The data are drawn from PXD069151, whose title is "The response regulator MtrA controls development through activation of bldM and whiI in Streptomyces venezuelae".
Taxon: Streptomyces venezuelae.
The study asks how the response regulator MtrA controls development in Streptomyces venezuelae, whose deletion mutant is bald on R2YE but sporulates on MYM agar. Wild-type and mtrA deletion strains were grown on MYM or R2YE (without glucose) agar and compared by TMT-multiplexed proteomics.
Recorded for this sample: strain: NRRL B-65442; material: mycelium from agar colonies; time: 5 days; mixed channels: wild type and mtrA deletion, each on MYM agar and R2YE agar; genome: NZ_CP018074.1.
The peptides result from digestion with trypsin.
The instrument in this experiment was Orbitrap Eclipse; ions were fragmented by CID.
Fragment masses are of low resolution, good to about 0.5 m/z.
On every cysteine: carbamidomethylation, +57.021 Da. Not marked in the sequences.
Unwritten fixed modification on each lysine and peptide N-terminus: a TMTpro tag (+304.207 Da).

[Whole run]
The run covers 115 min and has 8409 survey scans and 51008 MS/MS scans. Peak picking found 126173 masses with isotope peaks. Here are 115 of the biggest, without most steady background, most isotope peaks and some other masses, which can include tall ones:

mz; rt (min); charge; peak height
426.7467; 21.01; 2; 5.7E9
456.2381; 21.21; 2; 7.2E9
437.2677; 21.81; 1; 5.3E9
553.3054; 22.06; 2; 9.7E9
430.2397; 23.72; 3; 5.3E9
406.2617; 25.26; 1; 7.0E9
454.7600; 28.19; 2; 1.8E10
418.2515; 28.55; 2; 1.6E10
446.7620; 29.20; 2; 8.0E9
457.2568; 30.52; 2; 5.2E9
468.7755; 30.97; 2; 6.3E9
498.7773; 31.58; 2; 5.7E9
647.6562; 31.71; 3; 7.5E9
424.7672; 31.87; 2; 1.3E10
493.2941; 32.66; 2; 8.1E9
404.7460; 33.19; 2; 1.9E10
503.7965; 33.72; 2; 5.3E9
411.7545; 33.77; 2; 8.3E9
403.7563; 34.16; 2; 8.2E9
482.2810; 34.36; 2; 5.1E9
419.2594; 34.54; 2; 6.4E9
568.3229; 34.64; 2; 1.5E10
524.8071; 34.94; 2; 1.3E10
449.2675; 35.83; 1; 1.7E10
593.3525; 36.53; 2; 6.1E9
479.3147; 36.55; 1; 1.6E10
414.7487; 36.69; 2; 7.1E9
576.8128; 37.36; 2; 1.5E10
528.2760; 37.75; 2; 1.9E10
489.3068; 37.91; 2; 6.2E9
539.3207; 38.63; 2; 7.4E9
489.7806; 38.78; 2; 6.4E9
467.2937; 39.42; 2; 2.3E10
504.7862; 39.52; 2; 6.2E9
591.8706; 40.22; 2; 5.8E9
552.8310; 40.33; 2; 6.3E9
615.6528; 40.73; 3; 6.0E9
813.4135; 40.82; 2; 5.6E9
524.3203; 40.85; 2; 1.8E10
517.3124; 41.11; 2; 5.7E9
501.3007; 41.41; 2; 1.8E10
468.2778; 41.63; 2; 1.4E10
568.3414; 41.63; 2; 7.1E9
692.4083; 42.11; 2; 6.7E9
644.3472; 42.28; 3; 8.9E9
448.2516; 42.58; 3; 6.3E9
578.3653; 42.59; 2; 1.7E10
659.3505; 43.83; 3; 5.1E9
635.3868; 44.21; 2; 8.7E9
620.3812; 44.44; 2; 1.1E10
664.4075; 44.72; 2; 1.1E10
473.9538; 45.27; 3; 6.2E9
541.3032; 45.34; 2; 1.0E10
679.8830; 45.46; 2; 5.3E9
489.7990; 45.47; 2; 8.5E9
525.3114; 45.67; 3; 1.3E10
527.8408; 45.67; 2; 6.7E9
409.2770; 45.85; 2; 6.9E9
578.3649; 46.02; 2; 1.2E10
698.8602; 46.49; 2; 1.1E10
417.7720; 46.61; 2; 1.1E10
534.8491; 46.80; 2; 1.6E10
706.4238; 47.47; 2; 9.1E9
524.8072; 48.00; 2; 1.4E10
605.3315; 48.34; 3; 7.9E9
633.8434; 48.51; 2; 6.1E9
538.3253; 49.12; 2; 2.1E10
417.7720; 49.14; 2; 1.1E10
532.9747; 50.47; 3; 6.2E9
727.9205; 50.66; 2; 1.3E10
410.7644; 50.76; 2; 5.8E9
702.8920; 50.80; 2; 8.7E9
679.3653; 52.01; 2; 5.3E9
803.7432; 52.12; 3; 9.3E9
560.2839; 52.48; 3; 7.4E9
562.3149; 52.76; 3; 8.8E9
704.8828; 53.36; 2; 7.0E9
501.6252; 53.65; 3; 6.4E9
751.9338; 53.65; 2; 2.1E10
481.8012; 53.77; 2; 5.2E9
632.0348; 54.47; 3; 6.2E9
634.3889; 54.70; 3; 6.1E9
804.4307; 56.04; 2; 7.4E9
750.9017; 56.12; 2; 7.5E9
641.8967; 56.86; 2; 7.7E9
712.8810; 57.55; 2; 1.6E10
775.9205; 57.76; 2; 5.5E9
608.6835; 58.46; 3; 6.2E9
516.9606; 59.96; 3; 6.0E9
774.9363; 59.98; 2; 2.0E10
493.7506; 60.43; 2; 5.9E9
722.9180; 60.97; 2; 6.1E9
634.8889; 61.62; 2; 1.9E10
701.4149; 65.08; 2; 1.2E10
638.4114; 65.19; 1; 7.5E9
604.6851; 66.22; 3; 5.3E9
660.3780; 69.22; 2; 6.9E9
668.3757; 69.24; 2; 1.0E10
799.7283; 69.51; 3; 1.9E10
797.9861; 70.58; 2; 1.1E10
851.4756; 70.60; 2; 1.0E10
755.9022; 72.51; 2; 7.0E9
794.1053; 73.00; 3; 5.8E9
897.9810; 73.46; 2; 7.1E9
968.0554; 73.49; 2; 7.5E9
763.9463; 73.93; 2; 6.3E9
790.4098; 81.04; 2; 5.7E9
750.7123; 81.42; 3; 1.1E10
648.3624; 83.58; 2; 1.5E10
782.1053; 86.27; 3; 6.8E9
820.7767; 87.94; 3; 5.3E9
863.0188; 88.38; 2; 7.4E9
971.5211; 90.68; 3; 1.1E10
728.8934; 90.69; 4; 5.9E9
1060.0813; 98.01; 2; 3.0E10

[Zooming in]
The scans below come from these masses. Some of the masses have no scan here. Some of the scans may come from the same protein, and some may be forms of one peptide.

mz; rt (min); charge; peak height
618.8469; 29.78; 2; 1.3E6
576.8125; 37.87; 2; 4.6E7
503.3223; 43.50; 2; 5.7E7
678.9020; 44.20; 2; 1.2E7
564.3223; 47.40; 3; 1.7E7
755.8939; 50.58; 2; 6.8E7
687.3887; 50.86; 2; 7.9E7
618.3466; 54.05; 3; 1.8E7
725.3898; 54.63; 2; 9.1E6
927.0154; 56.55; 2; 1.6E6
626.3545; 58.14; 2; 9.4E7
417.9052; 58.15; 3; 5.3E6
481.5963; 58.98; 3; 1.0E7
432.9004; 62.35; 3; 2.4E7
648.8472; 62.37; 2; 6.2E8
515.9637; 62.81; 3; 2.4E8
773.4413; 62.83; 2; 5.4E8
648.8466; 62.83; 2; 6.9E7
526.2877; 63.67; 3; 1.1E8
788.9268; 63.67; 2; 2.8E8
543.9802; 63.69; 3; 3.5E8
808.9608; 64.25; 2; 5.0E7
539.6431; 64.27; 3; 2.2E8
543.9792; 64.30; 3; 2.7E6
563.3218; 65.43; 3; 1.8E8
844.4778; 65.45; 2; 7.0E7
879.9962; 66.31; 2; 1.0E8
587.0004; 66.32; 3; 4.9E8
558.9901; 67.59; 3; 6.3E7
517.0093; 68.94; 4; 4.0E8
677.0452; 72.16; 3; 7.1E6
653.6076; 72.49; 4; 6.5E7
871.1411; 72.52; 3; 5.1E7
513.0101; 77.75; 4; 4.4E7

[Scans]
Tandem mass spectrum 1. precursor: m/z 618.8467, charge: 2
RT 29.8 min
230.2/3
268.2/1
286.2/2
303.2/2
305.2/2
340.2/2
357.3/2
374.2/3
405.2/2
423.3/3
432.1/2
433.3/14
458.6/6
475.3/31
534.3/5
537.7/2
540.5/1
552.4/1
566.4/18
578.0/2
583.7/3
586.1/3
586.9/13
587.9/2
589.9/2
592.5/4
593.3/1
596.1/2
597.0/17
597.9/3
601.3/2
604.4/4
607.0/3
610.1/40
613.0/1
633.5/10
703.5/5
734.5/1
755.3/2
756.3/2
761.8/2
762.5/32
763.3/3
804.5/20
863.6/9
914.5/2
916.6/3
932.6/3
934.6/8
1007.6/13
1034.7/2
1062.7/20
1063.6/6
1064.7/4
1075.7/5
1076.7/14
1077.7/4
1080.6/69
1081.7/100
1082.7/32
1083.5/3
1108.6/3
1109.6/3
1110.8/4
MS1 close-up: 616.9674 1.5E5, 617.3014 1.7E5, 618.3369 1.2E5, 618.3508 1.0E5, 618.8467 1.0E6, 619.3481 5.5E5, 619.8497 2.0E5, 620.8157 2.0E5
Proposed peptide: QTVETAQR
Reliability: near certain, 99%
Interpreted peaks: p-H2O++ (610.1), b4 (762.5), y4 (475.3), y7 (804.5), b7 (1062.7), b1 (433.3), b3 (633.5), b5 (863.6), b6 (934.6), b7 M+1 (1063.6), y6 (703.5), b2 (534.3), y5 (604.4), b6-H2O (916.6), y3 (374.2), y2-NH3 (286.2), y2 (303.2)

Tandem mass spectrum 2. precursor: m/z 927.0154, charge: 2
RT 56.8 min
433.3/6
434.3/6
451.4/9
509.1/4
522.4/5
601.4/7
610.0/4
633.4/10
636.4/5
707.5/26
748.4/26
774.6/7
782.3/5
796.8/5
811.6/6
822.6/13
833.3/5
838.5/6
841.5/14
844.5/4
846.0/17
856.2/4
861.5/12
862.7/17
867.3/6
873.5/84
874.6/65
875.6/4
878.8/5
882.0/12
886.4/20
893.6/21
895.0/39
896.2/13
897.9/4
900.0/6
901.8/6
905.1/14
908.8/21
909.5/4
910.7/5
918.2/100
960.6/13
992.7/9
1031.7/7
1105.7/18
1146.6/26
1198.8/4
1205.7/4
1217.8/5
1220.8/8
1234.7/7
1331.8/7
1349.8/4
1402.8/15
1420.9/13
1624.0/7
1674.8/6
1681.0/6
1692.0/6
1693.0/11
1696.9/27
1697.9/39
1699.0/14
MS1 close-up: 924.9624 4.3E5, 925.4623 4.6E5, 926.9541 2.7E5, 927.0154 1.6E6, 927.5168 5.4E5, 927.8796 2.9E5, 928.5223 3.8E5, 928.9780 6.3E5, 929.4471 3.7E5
Proposed peptide: QAEDIVADANAK
Reliability: near certain, 99%
Interpreted peaks: p-H2O++ (918.2), b4 (748.4), b8 (1146.6), y4 (707.5), y6 (893.6), y8 (1105.7), b11 (1402.8), y11 (1420.9), b6 (960.6), y5 (822.6), b5 (861.5), b3 (633.4), y1 (451.4), y7 (992.7), y9 (1220.8), b7 (1031.7), b1 (433.3), y3 (636.4), b9 (1217.8), y2 (522.4), y10 (1349.8), b5-NH3 (844.5)

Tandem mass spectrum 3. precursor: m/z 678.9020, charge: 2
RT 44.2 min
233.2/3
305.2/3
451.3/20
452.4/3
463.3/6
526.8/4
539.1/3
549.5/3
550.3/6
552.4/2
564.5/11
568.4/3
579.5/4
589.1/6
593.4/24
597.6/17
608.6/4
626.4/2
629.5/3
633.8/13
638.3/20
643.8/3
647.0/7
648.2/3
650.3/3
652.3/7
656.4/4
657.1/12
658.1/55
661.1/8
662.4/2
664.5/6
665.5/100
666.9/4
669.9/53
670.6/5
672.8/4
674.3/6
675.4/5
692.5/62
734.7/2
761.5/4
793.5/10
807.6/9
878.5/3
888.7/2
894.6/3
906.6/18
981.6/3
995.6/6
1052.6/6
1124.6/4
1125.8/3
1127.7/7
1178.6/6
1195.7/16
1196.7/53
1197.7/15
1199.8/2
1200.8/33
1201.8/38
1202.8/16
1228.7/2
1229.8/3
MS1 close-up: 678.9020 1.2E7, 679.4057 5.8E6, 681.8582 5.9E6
Proposed peptide: GTSDQLK
Reliability: near certain, 99%
Interpreted peaks: b4 (665.5), y3 (692.5), p-H2O++ (669.9), y1 (451.3), b6 (906.6), y2 (564.5), b5 (793.5), y4 (807.6), b3 (550.3), y6 (995.6), b2 (463.3), a6 (878.5), y5 (894.6), y1 M+1 (452.4), b6-H2O (888.7)

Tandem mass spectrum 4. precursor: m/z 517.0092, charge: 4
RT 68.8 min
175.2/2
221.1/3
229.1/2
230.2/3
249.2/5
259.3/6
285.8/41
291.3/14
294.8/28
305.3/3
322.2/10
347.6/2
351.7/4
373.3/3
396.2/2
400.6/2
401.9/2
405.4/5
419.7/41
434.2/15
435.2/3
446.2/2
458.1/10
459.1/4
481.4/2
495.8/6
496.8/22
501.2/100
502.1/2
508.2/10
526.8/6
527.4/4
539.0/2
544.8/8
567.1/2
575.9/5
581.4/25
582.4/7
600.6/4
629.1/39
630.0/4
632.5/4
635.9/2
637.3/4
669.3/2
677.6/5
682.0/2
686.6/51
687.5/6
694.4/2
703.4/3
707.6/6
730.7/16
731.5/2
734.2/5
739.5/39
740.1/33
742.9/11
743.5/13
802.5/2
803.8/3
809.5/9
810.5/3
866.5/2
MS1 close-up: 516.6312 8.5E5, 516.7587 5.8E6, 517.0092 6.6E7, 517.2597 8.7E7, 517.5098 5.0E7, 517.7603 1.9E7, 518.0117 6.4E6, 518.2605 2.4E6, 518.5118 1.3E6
Proposed peptide: EM[+15.9949]LDGFHLVDEHFR
Reliability: near certain, 99%
Interpreted peaks: y11++ (686.6), y10+++ (419.7), b10++ (739.5), y10++ (629.1), y4++ (294.8), b2 (581.4), b10-H2O++ (730.7), b1 (434.2), b2++ (291.3), y12++ (742.9), y11+++ or y7++ (458.1), y2 (322.2), b4 (809.5), b2 M+1 (582.4), b7++ (575.9), y9++ (600.6), b8++ (632.5), b4 M+1 (810.5), y5 (703.4), b1 M+1 (435.2), y6 (802.5), b3 (694.4), b5 (866.5)

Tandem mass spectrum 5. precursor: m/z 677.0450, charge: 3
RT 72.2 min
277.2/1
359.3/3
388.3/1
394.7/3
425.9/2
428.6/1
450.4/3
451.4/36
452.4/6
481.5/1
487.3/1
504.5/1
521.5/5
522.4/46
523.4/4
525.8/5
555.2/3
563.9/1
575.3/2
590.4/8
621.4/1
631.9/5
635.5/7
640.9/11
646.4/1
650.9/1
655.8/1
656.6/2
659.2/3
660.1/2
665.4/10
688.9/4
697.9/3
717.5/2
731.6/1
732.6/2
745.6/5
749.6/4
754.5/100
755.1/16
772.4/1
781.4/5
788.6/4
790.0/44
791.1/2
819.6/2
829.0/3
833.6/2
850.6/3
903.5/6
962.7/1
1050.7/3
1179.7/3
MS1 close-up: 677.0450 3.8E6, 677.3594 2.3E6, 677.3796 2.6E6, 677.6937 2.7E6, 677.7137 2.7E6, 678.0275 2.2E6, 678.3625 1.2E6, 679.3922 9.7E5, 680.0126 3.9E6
Proposed peptide: AAQAAADFETNLAK
Reliability: near certain, 99%
Interpreted peaks: b12++ (754.5), y2 (522.4), b13++ (790.0), y1 (451.4), b10++ (640.9), b9++ (590.4), y3 (635.5), b7 (903.5), b8++ (525.8), b10-H2O++ (631.9), b12-H2O++ (745.6), y2 M+1 (523.4), y4 (749.6), b6 (788.6), b11-H2O++ (688.9), b11++ (697.9), b8 (1050.7), b9 (1179.7), y5 (850.6), y5-NH3 (833.6), b5 (717.5)

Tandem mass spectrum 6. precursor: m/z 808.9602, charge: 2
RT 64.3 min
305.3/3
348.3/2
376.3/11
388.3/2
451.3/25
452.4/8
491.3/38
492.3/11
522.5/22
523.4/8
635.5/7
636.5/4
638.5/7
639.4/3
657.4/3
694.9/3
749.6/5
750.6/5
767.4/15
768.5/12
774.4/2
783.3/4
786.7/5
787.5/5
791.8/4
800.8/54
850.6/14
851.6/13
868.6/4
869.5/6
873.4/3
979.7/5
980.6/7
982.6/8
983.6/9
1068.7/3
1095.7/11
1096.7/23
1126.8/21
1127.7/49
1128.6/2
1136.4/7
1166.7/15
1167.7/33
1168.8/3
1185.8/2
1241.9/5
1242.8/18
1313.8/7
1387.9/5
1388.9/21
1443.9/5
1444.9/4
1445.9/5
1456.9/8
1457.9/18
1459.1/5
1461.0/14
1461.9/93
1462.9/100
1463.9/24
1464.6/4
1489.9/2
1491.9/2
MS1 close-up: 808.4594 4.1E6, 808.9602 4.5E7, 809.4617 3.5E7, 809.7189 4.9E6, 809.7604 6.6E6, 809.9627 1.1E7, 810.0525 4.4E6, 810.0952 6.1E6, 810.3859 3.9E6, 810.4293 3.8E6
Against scan 5, the neutral mass is about 412.21 Da lighter. The peaks in common include that scan's y1, y2, y3 and y5. Shifted by that mass: that scan's b6 to 376.3 (b1 here), b7 to 491.3 (b2 here), b8 to 638.5 (b3 here), b9 to 767.4 (b4 here).
Proposed peptide: ADFETNLAK
Reliability: near certain, 99%
Interpreted peaks: b2 (491.3), y1 (451.3), y2 (522.5), y7 (1126.8), b4 (767.4), b8 (1166.7), y5 (850.6), b7 (1095.7), b2 M+1 (492.3), b1 (376.3), y2 M+1 (523.4), y1 M+1 (452.4), b6 (982.6), b3 (638.5), y3 (635.5), y8 (1241.9), y6 (979.7), b5 (868.6), b3 M+1 (639.4), a1 (348.3)

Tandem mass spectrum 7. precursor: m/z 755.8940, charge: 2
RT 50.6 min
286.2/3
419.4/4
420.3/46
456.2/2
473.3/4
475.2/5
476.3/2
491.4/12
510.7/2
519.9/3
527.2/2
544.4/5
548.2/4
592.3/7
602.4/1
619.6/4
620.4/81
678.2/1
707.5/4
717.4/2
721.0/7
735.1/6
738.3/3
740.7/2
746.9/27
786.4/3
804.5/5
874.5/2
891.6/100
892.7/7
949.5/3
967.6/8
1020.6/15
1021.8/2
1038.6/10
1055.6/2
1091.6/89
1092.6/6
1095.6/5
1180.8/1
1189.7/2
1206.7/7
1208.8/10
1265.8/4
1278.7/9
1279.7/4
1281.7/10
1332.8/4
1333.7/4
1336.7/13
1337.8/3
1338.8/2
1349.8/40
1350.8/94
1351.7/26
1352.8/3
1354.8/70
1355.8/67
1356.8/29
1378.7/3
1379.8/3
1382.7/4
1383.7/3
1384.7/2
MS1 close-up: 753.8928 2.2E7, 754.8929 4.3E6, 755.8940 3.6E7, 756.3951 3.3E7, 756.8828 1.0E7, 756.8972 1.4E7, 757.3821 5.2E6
Proposed peptide: DAEPSYAGLGAR
Reliability: near certain, 99%
Interpreted peaks: y9 (891.6), y11 (1091.6), b3 (620.4), b1 (420.3), p-H2O++ (746.9), y10 (1020.6), b11 (1336.7), b2 (491.4), b9 (1208.8), b7 (1038.6), b6 (967.6), a3 (592.3), y9 M+1 (892.7), y11 M+1 (1092.6), b5 (804.5), b8 (1095.6), y6 (544.4), b10 (1265.8), y7 (707.5), b11 M+1 (1337.8), b5-H2O (786.4), y3-NH3 (286.2), b6-H2O (949.5), y10 M+1 (1021.8), y9-NH3 (874.5), b3-H2O (602.4)

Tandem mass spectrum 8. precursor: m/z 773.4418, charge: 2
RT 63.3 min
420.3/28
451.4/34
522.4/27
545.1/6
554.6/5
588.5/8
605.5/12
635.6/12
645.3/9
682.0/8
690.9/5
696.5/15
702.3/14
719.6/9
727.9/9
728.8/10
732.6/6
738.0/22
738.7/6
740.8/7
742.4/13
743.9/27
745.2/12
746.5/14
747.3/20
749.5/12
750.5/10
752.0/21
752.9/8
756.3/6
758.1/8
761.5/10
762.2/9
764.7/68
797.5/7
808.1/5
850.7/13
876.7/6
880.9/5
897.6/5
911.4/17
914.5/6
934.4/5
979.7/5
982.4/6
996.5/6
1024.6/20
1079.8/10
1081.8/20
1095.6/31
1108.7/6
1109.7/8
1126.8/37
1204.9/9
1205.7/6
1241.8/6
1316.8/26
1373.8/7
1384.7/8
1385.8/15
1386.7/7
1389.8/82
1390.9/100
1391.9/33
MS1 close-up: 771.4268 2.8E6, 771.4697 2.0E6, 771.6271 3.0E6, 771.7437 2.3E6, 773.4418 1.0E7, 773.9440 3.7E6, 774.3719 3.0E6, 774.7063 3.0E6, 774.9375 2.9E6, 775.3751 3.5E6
Relative to scan 6, this peptide measures about 71.04 Da lighter. The peaks in common include that scan's y1, y2, y3, y5, y6 and y7. Shifted by that mass: scan 6's b2 to 420.3 (b1 here), b4 to 696.5 (b3 here), b5 to 797.5 (b4 here), b6 to 911.4 (b5 here), b7 to 1024.6 (b6 here).
Proposed peptide: DFETNLAK
Reliability: near certain, 99%
Interpreted peaks: p-H2O++ (764.7), y7 (1126.8), y1 (451.4), b7 (1095.6), b1 (420.3), y2 (522.4), b6 (1024.6), b5 (911.4), b3 (696.5), y5 (850.7), y4 (749.5), y3 (635.6), b4 (797.5), y7-H2O (1108.7), y4-NH3 (732.6), a6 (996.5), y6 (979.7)

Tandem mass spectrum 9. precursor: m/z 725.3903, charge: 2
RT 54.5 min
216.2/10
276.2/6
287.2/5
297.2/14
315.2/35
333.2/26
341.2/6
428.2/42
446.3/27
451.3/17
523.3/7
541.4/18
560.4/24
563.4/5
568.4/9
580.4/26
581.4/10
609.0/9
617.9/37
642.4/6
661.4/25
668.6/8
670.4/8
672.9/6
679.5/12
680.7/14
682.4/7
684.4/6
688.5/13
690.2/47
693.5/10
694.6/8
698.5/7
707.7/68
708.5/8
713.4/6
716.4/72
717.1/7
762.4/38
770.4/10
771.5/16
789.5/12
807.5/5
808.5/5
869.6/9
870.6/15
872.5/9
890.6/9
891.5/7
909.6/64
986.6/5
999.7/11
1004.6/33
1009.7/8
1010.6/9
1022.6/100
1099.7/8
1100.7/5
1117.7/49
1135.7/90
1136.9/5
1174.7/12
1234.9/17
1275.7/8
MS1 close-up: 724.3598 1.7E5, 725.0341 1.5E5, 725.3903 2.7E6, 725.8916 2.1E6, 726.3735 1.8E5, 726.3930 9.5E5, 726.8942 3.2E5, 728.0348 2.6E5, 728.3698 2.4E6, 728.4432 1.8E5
Proposed peptide: unknown

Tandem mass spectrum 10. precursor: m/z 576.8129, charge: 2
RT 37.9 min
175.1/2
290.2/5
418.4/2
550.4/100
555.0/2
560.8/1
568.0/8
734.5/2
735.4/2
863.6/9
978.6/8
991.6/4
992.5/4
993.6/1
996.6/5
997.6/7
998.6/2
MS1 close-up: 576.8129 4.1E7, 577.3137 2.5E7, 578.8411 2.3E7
Proposed peptide: INTTEDR
Reliability: likely, 75%
Interpreted peaks: b5 (863.6), b6 (978.6), p-H2O++ (568.0), y2 (290.2), y1 (175.1), b1 (418.4), b4 (734.5)

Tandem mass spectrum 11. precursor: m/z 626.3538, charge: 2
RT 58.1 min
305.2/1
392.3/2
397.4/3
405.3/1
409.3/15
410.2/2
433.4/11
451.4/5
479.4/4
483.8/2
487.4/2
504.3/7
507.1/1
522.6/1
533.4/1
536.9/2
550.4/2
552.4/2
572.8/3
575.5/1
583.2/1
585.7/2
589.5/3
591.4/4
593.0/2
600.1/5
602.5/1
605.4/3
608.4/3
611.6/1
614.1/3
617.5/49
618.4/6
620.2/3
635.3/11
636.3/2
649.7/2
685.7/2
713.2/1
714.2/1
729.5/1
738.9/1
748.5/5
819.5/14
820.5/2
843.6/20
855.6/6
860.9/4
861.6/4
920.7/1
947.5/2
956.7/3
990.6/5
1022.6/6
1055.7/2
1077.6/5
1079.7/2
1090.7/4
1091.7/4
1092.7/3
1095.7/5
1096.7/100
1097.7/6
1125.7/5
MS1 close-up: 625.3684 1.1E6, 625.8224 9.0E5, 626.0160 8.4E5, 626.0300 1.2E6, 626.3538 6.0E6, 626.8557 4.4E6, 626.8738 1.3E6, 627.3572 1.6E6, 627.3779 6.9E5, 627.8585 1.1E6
Proposed peptide: QALPEFSR
Reliability: very likely, 95%
Interpreted peaks: b5 (843.6), y3 (409.3), y7 (819.5), y5 (635.3), b1 (433.4), b2 (504.3), y6 (748.5), b6 (990.6), b7 (1077.6), a3 (589.5), y5 M+1 (636.3), y3-NH3 (392.3), b2-NH3 (487.4), y3 M+1 (410.2), y7 M+1 (820.5)

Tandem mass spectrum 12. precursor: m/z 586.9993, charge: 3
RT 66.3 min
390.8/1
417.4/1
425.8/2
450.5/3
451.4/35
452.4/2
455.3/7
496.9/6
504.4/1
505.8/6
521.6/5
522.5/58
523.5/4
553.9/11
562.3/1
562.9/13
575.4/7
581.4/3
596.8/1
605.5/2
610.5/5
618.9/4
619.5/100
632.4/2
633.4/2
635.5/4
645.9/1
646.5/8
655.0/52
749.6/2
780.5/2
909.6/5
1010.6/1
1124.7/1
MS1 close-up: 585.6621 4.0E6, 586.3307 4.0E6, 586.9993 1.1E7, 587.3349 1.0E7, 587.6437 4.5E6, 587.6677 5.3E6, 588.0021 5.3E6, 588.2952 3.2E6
Relative to scan 6, this peptide measures about 142.07 Da heavier. Shared peaks include that scan's y1, y2 and y3. Moved by the same mass: scan 6's b3 to 780.5 (b5 here), b4 to 909.6 (b6 here), b5 to 1010.6 (b7 here), b6 to 1124.7 (b8 here).
Proposed peptide: AAADFETNLAK
Reliability: near certain, 99%
Interpreted peaks: b9++ (619.5), y2 (522.5), b10++ (655.0), y1 (451.4), b8++ (562.9), b8-H2O++ (553.9), b6++ (455.3), b7-H2O++ (496.9), b7++ (505.8), b6 (909.6), b9-H2O++ (610.5), y3 (635.5), y2 M+1 (523.5), p-H2O+++ (581.4), a4 (605.5), b5 (780.5), y4 (749.6), y1 M+1 (452.4), b7 (1010.6), b8 (1124.7)

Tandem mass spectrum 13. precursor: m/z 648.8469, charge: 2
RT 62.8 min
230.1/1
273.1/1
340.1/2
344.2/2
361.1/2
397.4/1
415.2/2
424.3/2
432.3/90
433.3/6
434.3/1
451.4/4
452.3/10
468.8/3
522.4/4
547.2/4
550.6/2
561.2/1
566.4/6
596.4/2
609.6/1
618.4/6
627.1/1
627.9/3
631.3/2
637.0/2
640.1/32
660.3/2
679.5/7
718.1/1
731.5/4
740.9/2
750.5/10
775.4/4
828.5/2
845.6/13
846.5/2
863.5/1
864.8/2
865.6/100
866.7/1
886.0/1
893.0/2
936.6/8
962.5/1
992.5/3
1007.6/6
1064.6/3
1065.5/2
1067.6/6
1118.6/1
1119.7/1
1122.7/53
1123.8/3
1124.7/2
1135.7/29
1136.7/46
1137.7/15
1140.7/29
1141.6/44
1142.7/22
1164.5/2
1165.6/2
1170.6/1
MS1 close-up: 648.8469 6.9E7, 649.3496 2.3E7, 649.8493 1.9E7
Proposed peptide: FNLADAADR
Reliability: near certain, 99%
Interpreted peaks: b5 (865.6), y4 (432.3), b8 (1122.7), p-H2O++ (640.1), y8 (845.6), b1 (452.3), b4 (750.5), b6 (936.6), b3 (679.5), b2 (566.4), y4 M+1 (433.3), y6 (618.4), b7 (1007.6), y7 (731.5), b8 M+1 (1123.8), y4-NH3 (415.2), y8 M+1 (846.5), b5 M+1 (866.7)

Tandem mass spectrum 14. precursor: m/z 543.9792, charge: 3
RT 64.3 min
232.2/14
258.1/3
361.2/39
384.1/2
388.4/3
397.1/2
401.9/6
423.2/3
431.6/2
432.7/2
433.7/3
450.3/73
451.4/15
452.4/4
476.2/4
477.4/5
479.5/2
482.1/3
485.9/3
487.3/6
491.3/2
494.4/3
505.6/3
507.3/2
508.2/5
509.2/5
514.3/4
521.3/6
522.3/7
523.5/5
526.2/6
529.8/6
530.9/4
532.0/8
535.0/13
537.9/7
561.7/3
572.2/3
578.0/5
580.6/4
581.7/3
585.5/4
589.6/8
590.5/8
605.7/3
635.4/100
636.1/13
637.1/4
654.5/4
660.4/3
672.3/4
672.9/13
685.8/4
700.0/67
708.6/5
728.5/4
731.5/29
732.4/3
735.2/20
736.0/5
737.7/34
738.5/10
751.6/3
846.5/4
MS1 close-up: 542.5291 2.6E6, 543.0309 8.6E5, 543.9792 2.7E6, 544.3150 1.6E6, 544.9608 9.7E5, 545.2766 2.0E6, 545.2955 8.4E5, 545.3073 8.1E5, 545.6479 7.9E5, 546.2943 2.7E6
Proposed peptide: RPLLDAALDEGR
Reliability: near certain, 99%
Interpreted peaks: b9++ (635.4), b5++ (450.3), b10++ (700.0), y3 (361.2), y7 (731.5), y2 (232.2), y5 (589.6), y8 (846.5), y4 (476.2), y6 (660.4), y7 M+1 (732.4)

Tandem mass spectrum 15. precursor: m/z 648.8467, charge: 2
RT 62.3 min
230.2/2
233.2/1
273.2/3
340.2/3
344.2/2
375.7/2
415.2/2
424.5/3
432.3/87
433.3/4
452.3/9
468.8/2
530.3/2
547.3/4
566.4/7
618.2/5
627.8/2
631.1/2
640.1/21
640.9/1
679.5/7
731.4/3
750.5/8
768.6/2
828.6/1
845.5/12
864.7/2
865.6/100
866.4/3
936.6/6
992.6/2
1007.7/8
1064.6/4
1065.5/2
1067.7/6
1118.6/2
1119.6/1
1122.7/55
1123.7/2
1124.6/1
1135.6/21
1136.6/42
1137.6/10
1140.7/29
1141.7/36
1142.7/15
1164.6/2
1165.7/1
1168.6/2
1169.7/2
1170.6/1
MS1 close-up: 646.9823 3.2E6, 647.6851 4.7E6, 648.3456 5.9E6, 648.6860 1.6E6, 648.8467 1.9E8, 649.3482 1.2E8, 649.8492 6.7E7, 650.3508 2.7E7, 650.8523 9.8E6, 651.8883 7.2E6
Same precursor as scan 13. Recurring here: that scan's b5, b6, b7, b8, y4, y6, y7 and y8.
Proposed peptide: FNLADAADR
Reliability: near certain, 99%
Interpreted peaks: b5 (865.6), y4 (432.3), b8 (1122.7), p-H2O++ (640.1), y8 (845.5), b1 (452.3), b7 (1007.7), b4 (750.5), b3 (679.5), b2 (566.4), b6 (936.6), y6 (618.2), y4 M+1 (433.3), y5 (547.3), a1 (424.5), y2-NH3 (273.2), y7 (731.4), b5 M+1 (866.4), b8 M+1 (1123.7), y4-NH3 (415.2)

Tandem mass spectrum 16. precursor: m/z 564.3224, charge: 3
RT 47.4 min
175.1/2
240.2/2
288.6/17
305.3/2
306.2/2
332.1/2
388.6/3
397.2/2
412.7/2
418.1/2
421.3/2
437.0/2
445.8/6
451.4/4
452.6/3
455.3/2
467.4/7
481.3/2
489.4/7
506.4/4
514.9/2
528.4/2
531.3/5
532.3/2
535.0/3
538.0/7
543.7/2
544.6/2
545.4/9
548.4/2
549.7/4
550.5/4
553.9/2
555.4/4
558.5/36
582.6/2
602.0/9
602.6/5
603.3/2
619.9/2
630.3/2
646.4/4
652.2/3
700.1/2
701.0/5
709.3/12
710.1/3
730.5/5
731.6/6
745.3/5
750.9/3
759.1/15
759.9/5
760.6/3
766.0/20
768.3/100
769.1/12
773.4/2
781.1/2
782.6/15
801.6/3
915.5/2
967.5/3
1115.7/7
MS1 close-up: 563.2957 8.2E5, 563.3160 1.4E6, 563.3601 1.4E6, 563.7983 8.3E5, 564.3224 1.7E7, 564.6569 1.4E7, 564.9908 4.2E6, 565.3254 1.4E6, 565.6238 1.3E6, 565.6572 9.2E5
Proposed peptide: RDSINAQLTNVR
Reliability: near certain, 99%
Interpreted peaks: b2++ (288.6), b11++ (759.1), b10++ (709.3), b7++ (545.4), b8++ (602.0), y4 (489.4), y10 (1115.7), y6 (730.5), b3-NH3 (646.4), y7 (801.6), y8 (915.5), b6++ (481.3), y9++ (514.9), y1 (175.1)

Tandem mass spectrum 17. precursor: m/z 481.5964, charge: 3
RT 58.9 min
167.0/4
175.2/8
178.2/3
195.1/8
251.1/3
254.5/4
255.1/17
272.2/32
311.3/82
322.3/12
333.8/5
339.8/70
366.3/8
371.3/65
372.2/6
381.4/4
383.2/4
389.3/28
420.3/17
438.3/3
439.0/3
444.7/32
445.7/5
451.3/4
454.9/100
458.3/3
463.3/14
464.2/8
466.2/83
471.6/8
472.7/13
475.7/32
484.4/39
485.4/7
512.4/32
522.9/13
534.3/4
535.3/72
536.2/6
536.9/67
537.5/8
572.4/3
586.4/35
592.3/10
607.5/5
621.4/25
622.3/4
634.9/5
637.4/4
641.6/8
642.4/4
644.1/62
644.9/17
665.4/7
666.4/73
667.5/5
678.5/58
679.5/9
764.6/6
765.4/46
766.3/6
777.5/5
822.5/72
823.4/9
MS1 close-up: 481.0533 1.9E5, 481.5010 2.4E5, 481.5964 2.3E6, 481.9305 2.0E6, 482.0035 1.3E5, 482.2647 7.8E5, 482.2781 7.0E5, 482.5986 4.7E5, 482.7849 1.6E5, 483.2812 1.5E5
Proposed peptide: DDMVGHLVPR
Reliability: near certain, 99%
Interpreted peaks: y8++ (454.9), y5++ (311.3), b3 (666.4), b2 (535.3), b5 (822.5), y6++ (339.8), b7++ (536.9), y3 (371.3), y6 (678.5), b4 (765.4), y4 (484.4), b8++ (586.4), y2 (272.2), p-H2O+++ (475.7), y9++ (512.4), y7++ (389.3), y5 (621.4), b1 (420.3), y2-NH3 (255.1), y6 M+1 (679.5), b5 M+1 (823.4), y1 (175.2), y4 M+1 (485.4), b4 M+1 (766.3), y3 M+1 (372.2), b2 M+1 (536.2), y7 (777.5), b3 M+1 (667.5), b9++ (634.9), y5 M+1 (622.3)

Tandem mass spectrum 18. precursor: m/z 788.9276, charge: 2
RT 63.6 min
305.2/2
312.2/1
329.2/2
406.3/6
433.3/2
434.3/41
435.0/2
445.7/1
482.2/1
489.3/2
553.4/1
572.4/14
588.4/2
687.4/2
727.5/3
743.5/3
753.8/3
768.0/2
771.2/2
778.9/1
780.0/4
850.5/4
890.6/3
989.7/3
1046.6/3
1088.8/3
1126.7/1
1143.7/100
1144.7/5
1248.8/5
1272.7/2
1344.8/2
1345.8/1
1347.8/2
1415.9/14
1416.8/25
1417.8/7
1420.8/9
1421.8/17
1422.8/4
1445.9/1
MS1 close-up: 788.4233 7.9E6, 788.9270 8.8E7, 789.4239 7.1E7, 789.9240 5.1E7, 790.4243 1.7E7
Proposed peptide: EPPVYVVCPGR
Reliability: near certain, 99%
Interpreted peaks: y10 (1143.7), b1 (434.3), y10++ (572.4), a1 (406.3), b8 (1248.8), y10 M+1 (1144.7), p-H2O++ (780.0), y7 (850.5), y9 (1046.6), b7 (1088.8), b5 (890.6), b6 (989.7), b4 (727.5), y6 (687.4), y5 (588.4), y4 (489.3)

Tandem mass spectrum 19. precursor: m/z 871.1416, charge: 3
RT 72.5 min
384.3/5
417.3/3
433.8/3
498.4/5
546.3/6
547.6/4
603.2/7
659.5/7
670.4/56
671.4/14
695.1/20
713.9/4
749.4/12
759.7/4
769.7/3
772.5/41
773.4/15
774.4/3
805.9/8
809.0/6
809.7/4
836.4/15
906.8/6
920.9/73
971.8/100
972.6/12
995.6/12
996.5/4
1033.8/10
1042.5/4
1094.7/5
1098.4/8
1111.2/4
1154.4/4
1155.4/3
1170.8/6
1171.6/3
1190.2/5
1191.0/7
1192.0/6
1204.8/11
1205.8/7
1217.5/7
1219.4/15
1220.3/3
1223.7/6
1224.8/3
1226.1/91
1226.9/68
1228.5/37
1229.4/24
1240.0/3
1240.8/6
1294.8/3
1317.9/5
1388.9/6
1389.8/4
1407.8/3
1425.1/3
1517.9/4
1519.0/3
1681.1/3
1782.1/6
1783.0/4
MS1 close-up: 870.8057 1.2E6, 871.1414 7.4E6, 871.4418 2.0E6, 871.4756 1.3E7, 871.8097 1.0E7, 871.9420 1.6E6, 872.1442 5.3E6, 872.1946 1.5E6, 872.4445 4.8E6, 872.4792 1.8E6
Proposed peptide: SYDPVEVEALKPEEIER
Reliability: near certain, 99%
Interpreted peaks: y14++ (971.8), b11++ (920.9), b3 (670.4), y6 (772.5), y9++ (695.1), b16++ (1219.4), y6 M+1 (773.4), b3 M+1 (671.4), b4-H2O (749.4), b6 (995.6), y7 (1204.8), b13++ (1033.8), b14++ (1098.4), y7 M+1 (1205.8), y8++ (659.5), y4 (546.3), y11++ (809.0), y9 (1388.9), b8 (1223.7), y8 (1317.9), b7 (1094.7), y10++ (759.7), y10 (1517.9), b6 M+1 (996.5), b8 M+1 (1224.8), b9 (1294.8), y10 M+1 (1519.0), y3 (417.3), b10 (1407.8)

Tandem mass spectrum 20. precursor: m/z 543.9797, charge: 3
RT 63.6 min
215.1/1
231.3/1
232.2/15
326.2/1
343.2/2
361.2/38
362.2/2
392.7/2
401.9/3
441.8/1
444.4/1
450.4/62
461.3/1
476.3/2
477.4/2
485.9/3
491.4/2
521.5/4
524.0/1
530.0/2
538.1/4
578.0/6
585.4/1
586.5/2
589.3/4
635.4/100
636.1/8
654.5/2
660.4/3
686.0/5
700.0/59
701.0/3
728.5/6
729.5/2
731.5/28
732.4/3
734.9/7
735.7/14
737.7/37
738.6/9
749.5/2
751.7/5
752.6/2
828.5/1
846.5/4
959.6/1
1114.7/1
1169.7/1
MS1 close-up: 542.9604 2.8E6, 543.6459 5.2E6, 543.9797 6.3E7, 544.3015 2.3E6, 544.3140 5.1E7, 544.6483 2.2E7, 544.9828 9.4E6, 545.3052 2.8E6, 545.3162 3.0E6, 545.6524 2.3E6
The same precursor as scan 14. Shared peaks include that scan's b10++, y2, y3, y4, y5, y6, y7 and y8.
Proposed peptide: RPLLDAALDEGR
Reliability: near certain, 99%
Interpreted peaks: b9++ (635.4), b5++ (450.4), b10++ (700.0), y3 (361.2), y7 (731.5), y2 (232.2), b11++ (728.5), b8++ (578.0), p-H2O+++ (538.1), b7++ (521.5), y5 (589.3), y8 (846.5), y7 M+1 (732.4), b6++ (485.9), y6 (660.4), y4 (476.3), b3-NH3 (654.5), y3-H2O (343.2), y3 M+1 (362.2), y11 (1169.7), y9 (959.6)

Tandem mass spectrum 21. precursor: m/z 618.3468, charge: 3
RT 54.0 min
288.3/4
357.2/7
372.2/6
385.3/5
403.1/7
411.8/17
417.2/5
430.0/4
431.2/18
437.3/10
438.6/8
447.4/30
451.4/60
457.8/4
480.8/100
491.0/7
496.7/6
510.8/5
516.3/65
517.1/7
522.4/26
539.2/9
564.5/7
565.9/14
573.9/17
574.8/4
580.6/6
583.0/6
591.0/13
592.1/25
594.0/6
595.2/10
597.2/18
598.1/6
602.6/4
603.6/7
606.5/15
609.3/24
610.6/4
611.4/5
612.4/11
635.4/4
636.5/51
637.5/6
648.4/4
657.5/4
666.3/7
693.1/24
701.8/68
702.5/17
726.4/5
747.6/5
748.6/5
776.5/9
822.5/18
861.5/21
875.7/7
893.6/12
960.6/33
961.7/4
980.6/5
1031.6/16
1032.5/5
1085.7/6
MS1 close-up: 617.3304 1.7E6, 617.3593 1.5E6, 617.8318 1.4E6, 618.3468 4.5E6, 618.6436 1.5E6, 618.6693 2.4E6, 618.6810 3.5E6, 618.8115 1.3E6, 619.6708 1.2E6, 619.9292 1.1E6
Same neutral mass as scan 2, at another charge, but 3 min earlier. The peaks in common include that scan's b5, b6, b7, y1, y2, y3, y5 and y6.
Proposed peptide: QAEDIVADANAK
Reliability: near certain, 99%
Interpreted peaks: b6++ (480.8), b11++ (701.8), b7++ (516.3), y1 (451.4), y3 (636.5), b6 (960.6), y6++ (447.4), y2 (522.4), b11-H2O++ (693.1), b9++ (609.3), b5 (861.5), y5 (822.5), y5++ (411.8), b8++ (573.9), b7 (1031.6), y6 (893.6), p-H2O+++ (612.4), y3 M+1 (637.5), b4 (748.6), b7 M+1 (1032.5), b6 M+1 (961.7)

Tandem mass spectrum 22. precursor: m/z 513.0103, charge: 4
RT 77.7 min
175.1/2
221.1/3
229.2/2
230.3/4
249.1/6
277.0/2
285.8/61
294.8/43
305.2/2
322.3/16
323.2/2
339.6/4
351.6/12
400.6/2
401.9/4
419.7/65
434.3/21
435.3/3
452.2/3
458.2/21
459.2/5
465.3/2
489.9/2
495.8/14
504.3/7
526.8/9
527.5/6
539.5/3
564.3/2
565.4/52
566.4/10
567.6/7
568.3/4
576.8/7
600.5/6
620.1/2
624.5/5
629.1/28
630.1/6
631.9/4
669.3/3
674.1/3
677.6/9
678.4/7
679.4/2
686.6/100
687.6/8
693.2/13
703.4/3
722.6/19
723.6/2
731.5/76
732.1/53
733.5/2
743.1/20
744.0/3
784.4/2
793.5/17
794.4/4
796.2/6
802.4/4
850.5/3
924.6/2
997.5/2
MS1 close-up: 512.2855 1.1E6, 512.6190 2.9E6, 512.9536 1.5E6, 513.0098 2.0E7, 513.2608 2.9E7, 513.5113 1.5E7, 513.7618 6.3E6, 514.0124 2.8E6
Compared with scan 4, the neutral mass is about 16.00 Da lighter. The peaks in common include that scan's y4++, y5, y6, y9++, y10++, y10+++, y11++ and y12++. Moved by the same mass, divided by the ion's charge: scan 4's b2 to 565.4, b4 to 793.5, b5 to 850.5, b8++ to 624.5, b10++ to 731.5.
Proposed peptide: EMLDGFHLVDEHFR
Reliability: near certain, 99%
Interpreted peaks: y11++ (686.6), b10++ (731.5), y10+++ (419.7), b2 (565.4), y4++ (294.8), y10++ (629.1), b1 (434.3), y7++ or y11+++ (458.2), y12++ (743.1), b10-H2O++ (722.6), b4 (793.5), y2 (322.3), y12+++ (495.8), y8+++ (351.6), b2 M+1 (566.4), y11-H2O++ (677.6), y8++ (526.8), y9++ (600.5), b8++ (624.5), b4 M+1 (794.4), y6 (802.4), b5 (850.5), b9++ (674.1), b1 M+1 (435.3), y5 (703.4), y6-H2O (784.4), y2-NH3 (305.2), b6 (997.5), y1 (175.1)

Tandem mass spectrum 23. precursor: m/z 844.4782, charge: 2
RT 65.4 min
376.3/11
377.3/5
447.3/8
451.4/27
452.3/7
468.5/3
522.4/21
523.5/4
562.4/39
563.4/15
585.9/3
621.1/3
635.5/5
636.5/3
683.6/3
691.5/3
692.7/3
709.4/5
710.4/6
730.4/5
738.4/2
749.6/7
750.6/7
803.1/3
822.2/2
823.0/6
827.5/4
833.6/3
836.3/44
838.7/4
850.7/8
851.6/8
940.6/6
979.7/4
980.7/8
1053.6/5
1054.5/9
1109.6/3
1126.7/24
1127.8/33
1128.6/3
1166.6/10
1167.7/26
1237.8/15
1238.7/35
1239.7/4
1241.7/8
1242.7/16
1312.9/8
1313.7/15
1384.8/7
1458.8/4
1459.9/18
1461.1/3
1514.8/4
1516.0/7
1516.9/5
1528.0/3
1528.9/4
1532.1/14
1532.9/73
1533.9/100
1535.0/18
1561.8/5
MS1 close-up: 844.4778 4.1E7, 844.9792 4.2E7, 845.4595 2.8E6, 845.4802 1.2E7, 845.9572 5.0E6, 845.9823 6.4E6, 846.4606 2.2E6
Against scan 12, the neutral mass is about 71.03 Da lighter. Shared peaks include scan 12's y1, y2, y3 and y4. Shifted by that mass: scan 12's b5 to 709.4 (b4 here), b8 to 1053.6 (b7 here).
Proposed peptide: AADFETNLAK
Reliability: near certain, 99%
Interpreted peaks: b3 (562.4), y1 (451.4), y7 (1126.7), y2 (522.4), b3 M+1 (563.4), b9 (1237.8), b1 (376.3), b8 (1166.6), y5 (850.7), y9 (1312.9), y8 (1241.7), b2 (447.3), y4 (749.6), y1 M+1 (452.3), y3 (635.5), b4 (709.4), b7 (1053.6), y6 (979.7), y2 M+1 (523.5), y7-NH3 (1109.6), y5-NH3 (833.6), b4-H2O (691.5)

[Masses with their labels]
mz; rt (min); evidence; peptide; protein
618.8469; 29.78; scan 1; QTVETAQR; Cellulose-binding protein (A0A5P2D4E7)
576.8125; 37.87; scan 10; INTTEDR (uncertain); pgi, if the peptide is right
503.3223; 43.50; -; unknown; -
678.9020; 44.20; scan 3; GTSDQLK; ABC-type xenobiotic transporter (A0A5P2BW37)
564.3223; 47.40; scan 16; RDSINAQLTNVR; Cellulose-binding protein (A0A5P2D4E7)
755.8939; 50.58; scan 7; DAEPSYAGLGAR; Cellulose-binding protein (A0A5P2D4E7)
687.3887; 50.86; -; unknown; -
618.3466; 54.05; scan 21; QAEDIVADANAK; Cellulose-binding protein (A0A5P2D4E7)
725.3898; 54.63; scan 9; unknown; -
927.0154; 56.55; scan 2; QAEDIVADANAK; Cellulose-binding protein (A0A5P2D4E7)
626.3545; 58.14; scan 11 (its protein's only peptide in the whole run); QALPEFSR; Multidrug ABC transporter permease (A0A5P2B1X0) (rests on one peptide)
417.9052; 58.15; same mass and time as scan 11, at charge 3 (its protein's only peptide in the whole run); QALPEFSR; Multidrug ABC transporter permease (A0A5P2B1X0) (rests on one peptide)
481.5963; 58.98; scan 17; DDMVGHLVPR; histidine kinase (A0A5P2DMY9)
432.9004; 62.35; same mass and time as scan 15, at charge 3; FNLADAADR; ABC-type xenobiotic transporter (A0A5P2BW37)
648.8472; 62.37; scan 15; FNLADAADR; ABC-type xenobiotic transporter (A0A5P2BW37)
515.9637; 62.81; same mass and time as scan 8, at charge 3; DFETNLAK; Cellulose-binding protein (A0A5P2D4E7)
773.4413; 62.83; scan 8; DFETNLAK; Cellulose-binding protein (A0A5P2D4E7)
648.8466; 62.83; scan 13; FNLADAADR; ABC-type xenobiotic transporter (A0A5P2BW37)
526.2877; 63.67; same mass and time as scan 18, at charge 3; EPPVYVVCPGR; pheS
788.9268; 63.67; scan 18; EPPVYVVCPGR; pheS
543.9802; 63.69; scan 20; RPLLDAALDEGR; histidine kinase (A0A5P2DMY9)
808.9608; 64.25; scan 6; ADFETNLAK; Cellulose-binding protein (A0A5P2D4E7)
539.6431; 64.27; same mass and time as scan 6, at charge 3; ADFETNLAK; Cellulose-binding protein (A0A5P2D4E7)
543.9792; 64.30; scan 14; RPLLDAALDEGR; histidine kinase (A0A5P2DMY9)
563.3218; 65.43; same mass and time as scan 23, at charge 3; AADFETNLAK; Cellulose-binding protein (A0A5P2D4E7)
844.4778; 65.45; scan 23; AADFETNLAK; Cellulose-binding protein (A0A5P2D4E7)
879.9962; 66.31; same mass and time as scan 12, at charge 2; AAADFETNLAK; Cellulose-binding protein (A0A5P2D4E7)
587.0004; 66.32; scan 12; AAADFETNLAK; Cellulose-binding protein (A0A5P2D4E7)
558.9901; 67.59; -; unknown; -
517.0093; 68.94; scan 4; EM[+15.9949]LDGFHLVDEHFR; pgi
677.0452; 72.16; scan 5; AAQAAADFETNLAK; Cellulose-binding protein (A0A5P2D4E7)
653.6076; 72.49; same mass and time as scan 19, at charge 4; SYDPVEVEALKPEEIER; pheS
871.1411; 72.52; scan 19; SYDPVEVEALKPEEIER; pheS
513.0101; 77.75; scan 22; EMLDGFHLVDEHFR; pgi

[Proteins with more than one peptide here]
- Scans 1, 2, 5, 6, 7, 8, 12, 16, 21 and 23: 9 peptides of Cellulose-binding protein (DEJ50_10555, A0A5P2D4E7). These scans cover residues 63-74, 170-183, 230-249 and 268-279 of its 312 residues.
- Scans 3, 13 and 15: 2 peptides of ABC-type xenobiotic transporter (DEJ48_14375, A0A5P2BW37). These scans cover residues 123-131 and 217-223 of its 335 residues.
- Scans 14, 17 and 20: 2 peptides of histidine kinase (DEJ51_22320, A0A5P2DMY9). These scans cover residues 66-75 and 78-89 of its 489 residues.
- Scans 18 and 19: 2 peptides of Phenylalanine--tRNA ligase alpha subunit (pheS, A0A5P2AYF8). These scans cover residues 7-23 and 208-218 of its 375 residues.